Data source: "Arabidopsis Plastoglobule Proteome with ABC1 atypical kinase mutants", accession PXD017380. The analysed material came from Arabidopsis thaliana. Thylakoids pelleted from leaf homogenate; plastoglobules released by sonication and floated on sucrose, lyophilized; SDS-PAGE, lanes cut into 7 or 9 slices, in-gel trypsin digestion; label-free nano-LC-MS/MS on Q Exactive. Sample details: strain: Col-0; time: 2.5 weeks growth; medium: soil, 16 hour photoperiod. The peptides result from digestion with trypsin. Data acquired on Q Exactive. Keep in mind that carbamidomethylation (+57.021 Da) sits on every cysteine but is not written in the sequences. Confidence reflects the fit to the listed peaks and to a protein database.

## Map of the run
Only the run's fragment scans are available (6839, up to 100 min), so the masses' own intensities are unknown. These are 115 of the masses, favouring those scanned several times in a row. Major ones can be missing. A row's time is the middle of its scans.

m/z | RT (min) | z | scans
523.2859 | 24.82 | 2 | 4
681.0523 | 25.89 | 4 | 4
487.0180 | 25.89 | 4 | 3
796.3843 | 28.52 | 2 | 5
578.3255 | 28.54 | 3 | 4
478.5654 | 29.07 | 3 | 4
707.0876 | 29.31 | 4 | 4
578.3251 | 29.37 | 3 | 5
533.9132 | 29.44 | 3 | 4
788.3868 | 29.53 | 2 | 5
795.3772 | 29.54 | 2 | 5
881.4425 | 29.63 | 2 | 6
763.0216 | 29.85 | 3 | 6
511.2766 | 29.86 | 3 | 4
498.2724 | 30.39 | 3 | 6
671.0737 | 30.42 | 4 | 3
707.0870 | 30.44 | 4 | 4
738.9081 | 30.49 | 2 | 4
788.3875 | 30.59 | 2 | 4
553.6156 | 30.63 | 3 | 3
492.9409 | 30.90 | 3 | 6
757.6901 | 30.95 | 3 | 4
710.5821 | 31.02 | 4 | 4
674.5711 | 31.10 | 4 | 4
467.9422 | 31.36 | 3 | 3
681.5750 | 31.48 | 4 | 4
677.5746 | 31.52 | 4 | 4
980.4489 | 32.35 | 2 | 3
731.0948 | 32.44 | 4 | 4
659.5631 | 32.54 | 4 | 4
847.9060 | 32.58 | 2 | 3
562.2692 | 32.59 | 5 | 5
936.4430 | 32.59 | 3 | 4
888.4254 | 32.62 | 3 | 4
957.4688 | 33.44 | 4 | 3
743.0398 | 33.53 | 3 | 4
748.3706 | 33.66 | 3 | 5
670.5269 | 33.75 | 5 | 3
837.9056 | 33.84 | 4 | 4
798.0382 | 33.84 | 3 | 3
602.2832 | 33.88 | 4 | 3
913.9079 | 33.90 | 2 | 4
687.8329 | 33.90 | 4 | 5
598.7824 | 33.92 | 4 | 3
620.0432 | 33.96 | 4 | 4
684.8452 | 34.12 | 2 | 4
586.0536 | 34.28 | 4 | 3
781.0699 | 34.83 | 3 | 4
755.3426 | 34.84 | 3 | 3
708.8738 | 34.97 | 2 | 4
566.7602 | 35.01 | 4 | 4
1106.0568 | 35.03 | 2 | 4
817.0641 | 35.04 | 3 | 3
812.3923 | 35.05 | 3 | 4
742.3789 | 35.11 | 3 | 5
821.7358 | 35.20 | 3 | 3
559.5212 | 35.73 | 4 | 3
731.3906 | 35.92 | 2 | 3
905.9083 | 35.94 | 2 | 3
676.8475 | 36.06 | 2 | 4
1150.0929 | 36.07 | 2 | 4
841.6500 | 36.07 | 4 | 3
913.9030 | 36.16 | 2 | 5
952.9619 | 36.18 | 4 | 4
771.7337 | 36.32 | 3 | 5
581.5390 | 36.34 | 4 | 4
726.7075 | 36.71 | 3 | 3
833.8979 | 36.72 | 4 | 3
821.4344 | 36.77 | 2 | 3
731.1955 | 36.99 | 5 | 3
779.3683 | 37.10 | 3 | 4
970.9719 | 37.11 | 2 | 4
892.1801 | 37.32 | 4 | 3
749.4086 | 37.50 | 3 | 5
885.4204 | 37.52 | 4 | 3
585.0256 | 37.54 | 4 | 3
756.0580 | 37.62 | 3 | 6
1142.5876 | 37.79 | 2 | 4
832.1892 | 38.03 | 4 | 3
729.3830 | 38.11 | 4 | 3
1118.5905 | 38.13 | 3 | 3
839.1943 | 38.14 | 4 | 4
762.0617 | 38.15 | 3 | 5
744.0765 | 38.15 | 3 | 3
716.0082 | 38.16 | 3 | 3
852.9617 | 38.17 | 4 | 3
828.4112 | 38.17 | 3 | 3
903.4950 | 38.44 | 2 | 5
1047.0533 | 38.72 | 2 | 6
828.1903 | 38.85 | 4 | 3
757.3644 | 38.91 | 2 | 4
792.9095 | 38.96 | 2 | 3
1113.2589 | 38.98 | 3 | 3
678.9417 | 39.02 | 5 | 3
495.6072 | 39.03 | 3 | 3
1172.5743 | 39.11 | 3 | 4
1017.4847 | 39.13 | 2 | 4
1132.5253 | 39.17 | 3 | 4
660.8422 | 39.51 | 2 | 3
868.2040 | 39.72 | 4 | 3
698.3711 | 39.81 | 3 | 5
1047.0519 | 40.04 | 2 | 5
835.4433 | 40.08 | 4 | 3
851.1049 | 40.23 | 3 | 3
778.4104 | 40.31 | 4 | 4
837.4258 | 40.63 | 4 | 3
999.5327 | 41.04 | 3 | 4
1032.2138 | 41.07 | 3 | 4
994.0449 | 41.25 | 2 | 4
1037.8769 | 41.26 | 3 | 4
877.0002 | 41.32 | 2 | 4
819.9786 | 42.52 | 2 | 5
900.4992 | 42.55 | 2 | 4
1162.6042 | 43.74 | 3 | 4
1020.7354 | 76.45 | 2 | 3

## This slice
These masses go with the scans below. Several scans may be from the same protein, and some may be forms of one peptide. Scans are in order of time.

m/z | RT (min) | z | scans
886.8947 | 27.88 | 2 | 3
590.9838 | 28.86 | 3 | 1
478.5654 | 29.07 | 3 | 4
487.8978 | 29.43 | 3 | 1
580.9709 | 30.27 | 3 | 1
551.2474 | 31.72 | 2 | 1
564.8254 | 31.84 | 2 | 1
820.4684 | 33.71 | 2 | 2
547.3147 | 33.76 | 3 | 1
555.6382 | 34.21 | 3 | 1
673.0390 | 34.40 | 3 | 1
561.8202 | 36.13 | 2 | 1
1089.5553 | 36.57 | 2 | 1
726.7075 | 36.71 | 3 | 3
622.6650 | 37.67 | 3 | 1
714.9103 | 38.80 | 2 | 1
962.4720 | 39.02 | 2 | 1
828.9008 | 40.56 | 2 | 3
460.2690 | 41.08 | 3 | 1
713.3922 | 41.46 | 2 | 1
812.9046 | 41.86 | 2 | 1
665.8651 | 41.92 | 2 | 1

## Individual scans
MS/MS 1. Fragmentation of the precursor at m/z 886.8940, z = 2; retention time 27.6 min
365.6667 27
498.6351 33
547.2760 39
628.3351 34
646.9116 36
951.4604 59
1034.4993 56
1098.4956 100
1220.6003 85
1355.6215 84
Ion assignments: [(547.2760, "y5"), (951.4604, "y9"), (1034.4993, "y10-CH4SO"), (1098.4956, "y10"), (1220.6003, "y12-CH4SO"), (1355.6215, "y13")]
Candidate: NSTDASVM(+15.99)TTAMSGVER, probability 0.90

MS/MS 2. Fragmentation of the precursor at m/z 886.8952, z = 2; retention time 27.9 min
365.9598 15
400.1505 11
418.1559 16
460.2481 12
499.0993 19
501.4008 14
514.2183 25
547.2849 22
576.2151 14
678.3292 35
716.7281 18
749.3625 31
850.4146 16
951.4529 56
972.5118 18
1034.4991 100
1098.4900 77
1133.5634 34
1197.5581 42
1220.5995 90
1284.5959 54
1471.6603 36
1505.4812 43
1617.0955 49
The same precursor as scan 1 and at about the same time. Recurring here: scan 1's y5, y9 and y10.
Ion assignments: [(400.1505, "b4-H2O"), (418.1559, "b4"), (460.2481, "y4"), (547.2849, "y5"), (576.2151, "b6"), (678.3292, "y6"), (749.3625, "y7"), (850.4146, "y8"), (951.4529, "y9"), (1098.4900, "y10"), (1133.5634, "y11-CH4SO"), (1197.5581, "y11"), (1220.5995, "y12-CH4SO"), (1284.5959, "y12")]
Candidate: NSTDASVM(+15.99)TTAMSGVER, probability 0.99

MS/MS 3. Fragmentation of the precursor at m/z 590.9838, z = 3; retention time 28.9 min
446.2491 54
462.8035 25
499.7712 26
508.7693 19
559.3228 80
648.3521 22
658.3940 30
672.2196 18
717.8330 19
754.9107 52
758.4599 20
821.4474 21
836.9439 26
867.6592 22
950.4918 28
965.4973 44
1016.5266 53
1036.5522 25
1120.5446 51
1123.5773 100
Ion assignments: [(559.3228, "y5"), (658.3940, "y6"), (754.9107, "y15++"), (821.4474, "y7"), (950.4918, "b10"), (965.4973, "y9"), (1036.5522, "y10"), (1123.5773, "y11")]
Candidate: VYSGKISAGSYVLNANK, probability 0.90

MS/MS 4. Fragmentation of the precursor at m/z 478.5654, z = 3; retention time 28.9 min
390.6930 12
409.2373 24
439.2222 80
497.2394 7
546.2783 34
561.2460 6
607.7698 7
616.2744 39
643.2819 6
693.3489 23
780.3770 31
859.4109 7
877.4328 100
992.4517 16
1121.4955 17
Ion assignments: [(390.6930, "y6++"), (439.2222, "y7++"), (546.2783, "y4"), (561.2460, "y9++"), (616.2744, "y10-H2O++"), (693.3489, "y5"), (780.3770, "y6"), (859.4109, "y7-H2O"), (877.4328, "y7"), (992.4517, "y8"), (1121.4955, "y9")]
Candidate: LAQEDPSFHFSR, probability 0.99

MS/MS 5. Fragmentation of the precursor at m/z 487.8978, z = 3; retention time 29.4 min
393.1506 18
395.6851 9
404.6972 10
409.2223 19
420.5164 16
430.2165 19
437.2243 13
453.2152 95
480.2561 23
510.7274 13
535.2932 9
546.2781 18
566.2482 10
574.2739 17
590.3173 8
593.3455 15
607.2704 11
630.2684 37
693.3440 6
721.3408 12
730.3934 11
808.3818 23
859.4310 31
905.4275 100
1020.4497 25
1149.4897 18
Against scan 4, the neutral mass is about 28.00 Da heavier. Recurring here: scan 4's y4 and y5. Shifted by that mass, divided by the ion's charge: that scan's y6 to 808.3818, y6++ to 404.6972, y7 to 905.4275, y7++ to 453.2152, y8 to 1020.4497.
Ion assignments: [(395.6851, "y6-H2O++"), (404.6972, "y6++"), (409.2223, "y3"), (453.2152, "y7++"), (510.7274, "y8++"), (546.2781, "y4"), (566.2482, "y9-H2O++"), (630.2684, "y10-H2O++"), (693.3440, "y5"), (808.3818, "y6"), (905.4275, "y7"), (1020.4497, "y8"), (1149.4897, "y9")]
Candidate: LAQEDPS(+27.99)FHFSR, probability 0.80; or LAQEDPSFHFS(+27.99)R, probability 0.05
The peaks do not settle the modification site.

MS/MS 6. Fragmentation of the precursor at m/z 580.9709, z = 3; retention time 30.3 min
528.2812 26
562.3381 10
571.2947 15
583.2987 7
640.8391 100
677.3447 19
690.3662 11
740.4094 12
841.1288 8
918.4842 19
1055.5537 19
Ion assignments: [(528.2812, "y9++"), (583.2987, "y10-H2O++"), (640.8391, "y11++"), (677.3447, "y6"), (690.3662, "y12++"), (918.4842, "y8"), (1055.5537, "y9")]
Candidate: FDVVPQHIQN(+0.98)QLSSK, probability 0.80

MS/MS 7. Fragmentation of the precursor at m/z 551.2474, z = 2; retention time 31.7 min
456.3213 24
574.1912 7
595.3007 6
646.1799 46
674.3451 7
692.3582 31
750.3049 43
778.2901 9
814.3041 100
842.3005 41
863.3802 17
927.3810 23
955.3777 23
Ion assignments: [(456.3213, "y4"), (595.3007, "y5"), (646.1799, "b5"), (674.3451, "y6-H2O"), (692.3582, "y6"), (814.3041, "a7"), (842.3005, "b7"), (955.3777, "b8")]
Candidate: M(+15.99)DFPDPVIK + an aluminium ion in place of three protons (+23.958 Da) (site open), probability 0.90

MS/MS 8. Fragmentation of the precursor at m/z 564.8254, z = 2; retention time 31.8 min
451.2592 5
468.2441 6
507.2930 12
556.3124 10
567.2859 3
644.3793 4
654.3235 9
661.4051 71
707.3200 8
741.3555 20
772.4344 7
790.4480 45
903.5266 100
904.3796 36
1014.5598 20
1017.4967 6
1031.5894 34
Ion assignments: [(451.2592, "y3"), (468.2441, "b4"), (507.2930, "y8-H2O++"), (556.3124, "prec-NH3++"), (644.3793, "y5-NH3"), (661.4051, "y5"), (772.4344, "y6-H2O"), (790.4480, "y6"), (903.5266, "y7"), (1014.5598, "y8-NH3"), (1031.5894, "y8")]
Candidate: PQIEPIIYR, probability 0.99

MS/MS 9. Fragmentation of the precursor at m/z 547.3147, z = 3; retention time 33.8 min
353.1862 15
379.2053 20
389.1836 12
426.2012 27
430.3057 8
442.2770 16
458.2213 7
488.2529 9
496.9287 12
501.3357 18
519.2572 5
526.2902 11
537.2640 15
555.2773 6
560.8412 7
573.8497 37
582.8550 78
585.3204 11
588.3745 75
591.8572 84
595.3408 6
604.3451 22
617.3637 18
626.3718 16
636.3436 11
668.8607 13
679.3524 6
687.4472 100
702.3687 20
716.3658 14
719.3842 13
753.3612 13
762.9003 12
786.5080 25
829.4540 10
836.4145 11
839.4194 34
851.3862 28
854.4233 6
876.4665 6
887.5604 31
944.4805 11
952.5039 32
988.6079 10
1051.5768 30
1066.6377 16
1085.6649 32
Ion assignments: [(353.1862, "b4-H2O"), (430.3057, "y4"), (458.2213, "b5"), (501.3357, "y5"), (537.2640, "b6-H2O"), (555.2773, "b6"), (582.8550, "y12-H2O++"), (588.3745, "y6"), (591.8572, "y12++"), (626.3718, "y13-H2O++"), (687.4472, "y7"), (786.5080, "y8"), (836.4145, "b9-H2O"), (854.4233, "b9"), (887.5604, "y9"), (988.6079, "y10"), (1085.6649, "y11")]
Candidate: EAVASPPTTVVSAALVK, probability 0.99

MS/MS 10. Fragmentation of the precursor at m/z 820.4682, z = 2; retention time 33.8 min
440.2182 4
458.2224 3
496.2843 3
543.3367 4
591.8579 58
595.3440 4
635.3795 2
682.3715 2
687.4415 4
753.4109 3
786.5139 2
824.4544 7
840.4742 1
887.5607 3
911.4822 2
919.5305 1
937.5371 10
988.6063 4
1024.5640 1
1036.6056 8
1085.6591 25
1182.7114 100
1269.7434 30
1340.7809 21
The same neutral mass as scan 9, in a different charge state and at about the same time. Shared peaks include scan 9's b5, y7, y8, y9, y10, y11 and y12++.
Ion assignments: [(440.2182, "b5-H2O"), (458.2224, "b5"), (543.3367, "y11++"), (591.8579, "y12++"), (595.3440, "internal PPTTVV"), (635.3795, "y13++"), (687.4415, "y7"), (786.5139, "y8"), (887.5607, "y9"), (988.6063, "y10"), (1085.6591, "y11"), (1182.7114, "y12"), (1269.7434, "y13"), (1340.7809, "y14")]
Candidate: EAVASPPTTVVSAALVK, probability 0.99

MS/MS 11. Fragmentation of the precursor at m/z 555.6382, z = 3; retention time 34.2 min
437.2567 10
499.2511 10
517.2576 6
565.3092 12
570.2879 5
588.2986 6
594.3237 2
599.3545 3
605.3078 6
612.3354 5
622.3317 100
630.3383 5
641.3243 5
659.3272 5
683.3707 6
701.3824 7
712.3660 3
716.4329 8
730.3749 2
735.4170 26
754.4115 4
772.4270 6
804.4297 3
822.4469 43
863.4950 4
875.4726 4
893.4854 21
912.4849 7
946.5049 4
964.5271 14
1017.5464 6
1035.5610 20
Ion assignments: [(437.2567, "y3"), (499.2511, "b5-H2O"), (517.2576, "b5"), (565.3092, "y4"), (605.3078, "y5-NH3"), (612.3354, "b6-H2O"), (622.3317, "y5"), (630.3383, "b6"), (683.3707, "b7-H2O"), (701.3824, "b7"), (735.4170, "y6"), (754.4115, "b8-H2O"), (772.4270, "b8"), (804.4297, "y7-H2O"), (822.4469, "y7"), (875.4726, "y8-H2O"), (893.4854, "y8"), (912.4849, "b10-H2O"), (946.5049, "y9-H2O"), (964.5271, "y9"), (1017.5464, "y10-H2O"), (1035.5610, "y10")]
Candidate: ISSQTIAAASLGQVYR, probability 0.99

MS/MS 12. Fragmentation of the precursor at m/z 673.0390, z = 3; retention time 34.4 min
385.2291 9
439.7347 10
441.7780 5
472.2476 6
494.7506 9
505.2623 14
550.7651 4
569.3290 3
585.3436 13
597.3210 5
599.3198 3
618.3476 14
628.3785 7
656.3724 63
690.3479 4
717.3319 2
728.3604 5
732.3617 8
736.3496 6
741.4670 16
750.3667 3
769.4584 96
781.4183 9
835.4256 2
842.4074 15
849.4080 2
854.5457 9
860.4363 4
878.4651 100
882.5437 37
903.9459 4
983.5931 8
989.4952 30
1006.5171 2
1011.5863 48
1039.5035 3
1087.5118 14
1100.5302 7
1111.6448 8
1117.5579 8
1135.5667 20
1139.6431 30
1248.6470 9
Ion assignments: [(385.2291, "b7++"), (439.7347, "y7++"), (441.7780, "b8++"), (472.2476, "b4"), (505.2623, "y4"), (585.3436, "b5"), (618.3476, "y5"), (628.3785, "a6"), (656.3724, "b6"), (732.3617, "internal PYIKDD"), (741.4670, "a7"), (769.4584, "b7"), (781.4183, "y6"), (854.5457, "a8"), (878.4651, "y7"), (882.5437, "b8"), (983.5931, "a9"), (989.4952, "y8-NH3"), (1006.5171, "y8"), (1011.5863, "b9"), (1111.6448, "a10"), (1117.5579, "y9-H2O"), (1135.5667, "y9"), (1139.6431, "b10"), (1248.6470, "y10")]
Candidate: RLDSLALLEQPYIKDDK, probability 0.99

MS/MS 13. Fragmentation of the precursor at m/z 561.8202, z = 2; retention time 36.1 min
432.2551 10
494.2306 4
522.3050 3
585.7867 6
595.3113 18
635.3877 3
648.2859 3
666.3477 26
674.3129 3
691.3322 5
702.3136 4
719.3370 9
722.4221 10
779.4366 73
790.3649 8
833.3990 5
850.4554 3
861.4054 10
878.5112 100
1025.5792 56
Ion assignments: [(522.3050, "y4"), (635.3877, "y5"), (722.4221, "y6"), (779.4366, "y7"), (878.5112, "y8"), (1025.5792, "y9")]
Candidate: PFVGSLTFVR, probability 0.99

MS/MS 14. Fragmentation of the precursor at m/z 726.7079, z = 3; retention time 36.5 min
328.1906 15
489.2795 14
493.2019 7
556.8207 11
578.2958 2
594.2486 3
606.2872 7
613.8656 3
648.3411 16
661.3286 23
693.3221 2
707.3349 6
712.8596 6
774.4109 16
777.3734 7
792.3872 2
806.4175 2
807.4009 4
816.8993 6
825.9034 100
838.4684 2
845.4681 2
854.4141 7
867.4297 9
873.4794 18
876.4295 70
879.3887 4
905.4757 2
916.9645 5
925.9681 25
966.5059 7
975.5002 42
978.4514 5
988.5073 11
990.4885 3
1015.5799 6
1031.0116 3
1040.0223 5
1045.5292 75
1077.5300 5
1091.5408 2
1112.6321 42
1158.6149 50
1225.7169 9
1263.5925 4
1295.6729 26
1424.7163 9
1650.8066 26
Ion assignments: [(328.1906, "b3"), (489.2795, "y4"), (493.2019, "internal PEEH"), (606.2872, "internal PEEHL"), (648.3411, "y12++"), (661.3286, "y6"), (712.8596, "y13++"), (774.4109, "y7"), (816.8993, "y15-H2O++"), (825.9034, "y15++"), (867.4297, "y16-H2O++"), (873.4794, "y8"), (876.4295, "y16++"), (916.9645, "y17-H2O++"), (925.9681, "y17++"), (966.5059, "y18-H2O++"), (975.5002, "y18++"), (988.5073, "y9"), (1031.0116, "y19-H2O++"), (1040.0223, "y19++"), (1045.5292, "y10"), (1158.6149, "y11"), (1295.6729, "y12"), (1424.7163, "y13"), (1650.8066, "y15")]
Candidate: VEVVTPEEHLGDVIGDLNSR, probability 0.99

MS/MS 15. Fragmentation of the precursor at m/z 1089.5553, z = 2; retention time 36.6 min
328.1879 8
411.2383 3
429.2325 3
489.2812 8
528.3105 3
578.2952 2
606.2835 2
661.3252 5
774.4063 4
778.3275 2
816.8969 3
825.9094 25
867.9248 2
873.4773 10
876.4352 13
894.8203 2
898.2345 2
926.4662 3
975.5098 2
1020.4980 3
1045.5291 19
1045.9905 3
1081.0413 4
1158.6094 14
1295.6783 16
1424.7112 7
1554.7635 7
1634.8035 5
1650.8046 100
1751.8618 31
The same neutral mass as scan 14, at another charge and at about the same time. Shared peaks include scan 14's y10, y11, y12, y13, y15, y15++, y16++ and y18++.
Ion assignments: [(328.1879, "b3"), (429.2325, "internal EVVT"), (489.2812, "y4"), (528.3105, "b5"), (661.3252, "y6"), (774.4063, "y7"), (816.8969, "y15-H2O++"), (825.9094, "y15++"), (867.9248, "y16-NH3++"), (873.4773, "y8"), (876.4352, "y16++"), (975.5098, "y18++"), (1020.4980, "b9"), (1045.5291, "y10"), (1081.0413, "prec-NH3++"), (1158.6094, "y11"), (1295.6783, "y12"), (1424.7112, "y13"), (1650.8046, "y15"), (1751.8618, "y16")]
Candidate: VEVVTPEEHLGDVIGDLNSR, probability 0.99

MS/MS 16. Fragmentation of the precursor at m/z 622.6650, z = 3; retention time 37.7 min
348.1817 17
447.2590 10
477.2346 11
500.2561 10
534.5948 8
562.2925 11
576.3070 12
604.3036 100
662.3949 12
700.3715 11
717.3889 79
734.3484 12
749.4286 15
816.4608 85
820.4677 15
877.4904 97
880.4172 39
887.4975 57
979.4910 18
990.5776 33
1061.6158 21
Ion assignments: [(447.2590, "b4"), (500.2561, "y4-NH3"), (562.2925, "b5"), (604.3036, "y5"), (700.3715, "y6-NH3"), (717.3889, "y6"), (816.4608, "y7"), (880.4172, "b8"), (887.4975, "y8"), (979.4910, "b9")]
Candidate: IAYVDFGNVAVLSQQNK, probability 0.90

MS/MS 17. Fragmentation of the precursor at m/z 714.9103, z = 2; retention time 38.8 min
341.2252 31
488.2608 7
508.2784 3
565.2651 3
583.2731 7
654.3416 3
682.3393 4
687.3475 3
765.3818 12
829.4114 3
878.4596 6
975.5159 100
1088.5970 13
Ion assignments: [(488.2608, "y9++"), (508.2784, "y4"), (583.2731, "internal PIGAED"), (765.3818, "y7"), (878.4596, "y8"), (975.5159, "y9"), (1088.5970, "y10")]
Candidate: VLQIPIGAEDVFK, probability 0.90

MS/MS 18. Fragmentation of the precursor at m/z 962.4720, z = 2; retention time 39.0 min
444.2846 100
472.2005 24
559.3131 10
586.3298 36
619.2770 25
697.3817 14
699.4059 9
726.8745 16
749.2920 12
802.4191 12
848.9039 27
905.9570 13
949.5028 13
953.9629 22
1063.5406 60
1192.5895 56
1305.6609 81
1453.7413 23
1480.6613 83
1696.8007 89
Ion assignments: [(444.2846, "y4"), (472.2005, "b4"), (559.3131, "y5"), (619.2770, "b5"), (726.8745, "y12++"), (802.4191, "y7"), (848.9039, "y14++"), (949.5028, "y8"), (953.9629, "prec-NH3++"), (1063.5406, "y9"), (1192.5895, "y10"), (1305.6609, "y11"), (1480.6613, "b12"), (1696.8007, "y14")]
Candidate: NIEDFLENFKDDPTVK, probability 0.99

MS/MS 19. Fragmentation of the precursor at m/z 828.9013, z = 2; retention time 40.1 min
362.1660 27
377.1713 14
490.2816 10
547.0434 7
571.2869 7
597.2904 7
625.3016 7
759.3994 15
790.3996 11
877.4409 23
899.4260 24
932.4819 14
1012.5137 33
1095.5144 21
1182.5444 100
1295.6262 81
Ion assignments: [(362.1660, "b3"), (377.1713, "y3"), (790.3996, "y7"), (877.4409, "y8"), (1095.5144, "y9"), (1182.5444, "y10"), (1295.6262, "y11")]
Candidate: DFVLSW(+31.99)SNSVLSDR, probability 0.40

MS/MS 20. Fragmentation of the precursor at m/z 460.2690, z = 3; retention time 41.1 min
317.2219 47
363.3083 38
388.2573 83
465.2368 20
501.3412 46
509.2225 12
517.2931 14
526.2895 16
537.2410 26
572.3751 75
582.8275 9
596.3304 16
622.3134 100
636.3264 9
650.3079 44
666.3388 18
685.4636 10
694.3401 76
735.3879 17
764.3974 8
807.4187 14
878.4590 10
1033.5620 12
Ion assignments: [(317.2219, "y3"), (388.2573, "y4"), (501.3412, "y5"), (572.3751, "y6"), (596.3304, "y12-NH3++"), (666.3388, "a7"), (685.4636, "y7"), (694.3401, "b7"), (807.4187, "b8"), (878.4590, "b9")]
Candidate: VALTGDIIALAGLK with an aluminium ion in place of three protons (+23.958 Da) (unlocalised), probability 0.40

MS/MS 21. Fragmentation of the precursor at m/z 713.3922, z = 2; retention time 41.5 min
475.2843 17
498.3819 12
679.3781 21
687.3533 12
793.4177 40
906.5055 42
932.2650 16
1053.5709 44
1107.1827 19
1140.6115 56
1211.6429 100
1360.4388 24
Ion assignments: [(475.2843, "y4"), (679.3781, "y6"), (793.4177, "y7"), (906.5055, "y8"), (1053.5709, "y9"), (1140.6115, "y10"), (1211.6429, "y11")]
Candidate: TLASFLNGFSLQK, probability 0.99

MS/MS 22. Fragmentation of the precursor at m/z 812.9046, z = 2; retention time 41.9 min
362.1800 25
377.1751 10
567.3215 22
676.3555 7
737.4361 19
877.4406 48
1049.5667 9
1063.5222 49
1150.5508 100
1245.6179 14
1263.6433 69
Ion assignments: [(377.1751, "y3"), (676.3555, "y6"), (877.4406, "y8"), (1063.5222, "y9"), (1150.5508, "y10"), (1245.6179, "y11-H2O"), (1263.6433, "y11")]
Candidate: DFVLSWSNSVLSDR, probability 0.90

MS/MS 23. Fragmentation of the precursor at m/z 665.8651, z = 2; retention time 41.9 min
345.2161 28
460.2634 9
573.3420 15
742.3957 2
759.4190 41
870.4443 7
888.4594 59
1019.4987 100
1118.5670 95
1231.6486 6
Ion assignments: [(573.3420, "y5"), (742.3957, "y6-NH3"), (759.4190, "y6"), (870.4443, "y7-H2O"), (888.4594, "y7"), (1019.4987, "y8"), (1118.5670, "y9"), (1231.6486, "y10")]
Candidate: VLVMEWIDGIR, probability 0.99

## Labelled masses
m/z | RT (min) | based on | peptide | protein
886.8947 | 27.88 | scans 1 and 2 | NSTDASVM(+15.99)TTAMSGVER | ABC1K1
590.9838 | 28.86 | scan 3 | VYSGKISAGSYVLNANK | CPEFG
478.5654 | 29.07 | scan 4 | LAQEDPSFHFSR | CPEFG
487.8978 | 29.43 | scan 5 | LAQEDPS(+27.99)FHFSR (site uncertain) | CPEFG
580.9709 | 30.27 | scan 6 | FDVVPQHIQN(+0.98)QLSSK (uncertain) | CPEFG, if the peptide is right
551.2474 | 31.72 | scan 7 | M(+15.99)DFPDPVIK with an aluminium ion in place of three protons (+23.958 Da); the site is not settled | CPEFG
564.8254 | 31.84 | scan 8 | PQIEPIIYR | ABC1K1
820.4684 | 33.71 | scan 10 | EAVASPPTTVVSAALVK | PETs
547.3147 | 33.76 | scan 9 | EAVASPPTTVVSAALVK | PETs
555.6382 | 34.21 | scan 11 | ISSQTIAAASLGQVYR | ABC1K1
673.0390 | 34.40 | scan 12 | RLDSLALLEQPYIKDDK | PETs
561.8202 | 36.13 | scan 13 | PFVGSLTFVR | CPEFG
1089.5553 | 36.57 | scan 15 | VEVVTPEEHLGDVIGDLNSR | CPEFG
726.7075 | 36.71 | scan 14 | VEVVTPEEHLGDVIGDLNSR | CPEFG
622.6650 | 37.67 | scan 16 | IAYVDFGNVAVLSQQNK | ABC1K1
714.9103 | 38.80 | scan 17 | VLQIPIGAEDVFK | CPEFG
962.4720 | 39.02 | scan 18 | NIEDFLENFKDDPTVK | ABC1K1
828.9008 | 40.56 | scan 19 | DFVLSW(+31.99)SNSVLSDR (only a guess) | ABC1K1, if the peptide is right
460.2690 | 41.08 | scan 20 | VALTGDIIALAGLK + an aluminium ion in place of three protons (+23.958 Da) (site open) (only a guess) | CPEFG, if the peptide is right
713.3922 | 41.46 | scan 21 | TLASFLNGFSLQK | ABC1K1
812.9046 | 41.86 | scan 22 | DFVLSWSNSVLSDR | ABC1K1
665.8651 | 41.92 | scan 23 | VLVMEWIDGIR | ABC1K1

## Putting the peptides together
- Scans 1, 2, 8, 11, 16, 18, 21, 22 and 23: 8 peptides of Protein ACTIVITY OF BC1 COMPLEX KINASE 1, chloroplastic (ABC1K1, Q8RWG1). These scans cover residues 70-86, 237-252, 269-277, 284-296, 324-339, 352-362, 414-430 and 669-682 of its 682 residues. Scan 19 may belong here too.
- Scans 3, 4, 5, 7, 13, 14, 15 and 17: 6 peptides of Elongation factor G, chloroplastic (CPEFG, Q9SI75). These scans cover residues 247-259, 407-433, 488-496, 517-528 and 694-713 of its 783 residues. Scans 6 and 20 may belong here too.
- Scans 9, 10 and 12: 2 peptides of Polyprotein of EF-Ts, chloroplastic (PETs, Q9SZD6). These scans cover residues 667-683 and 747-763 of its 953 residues.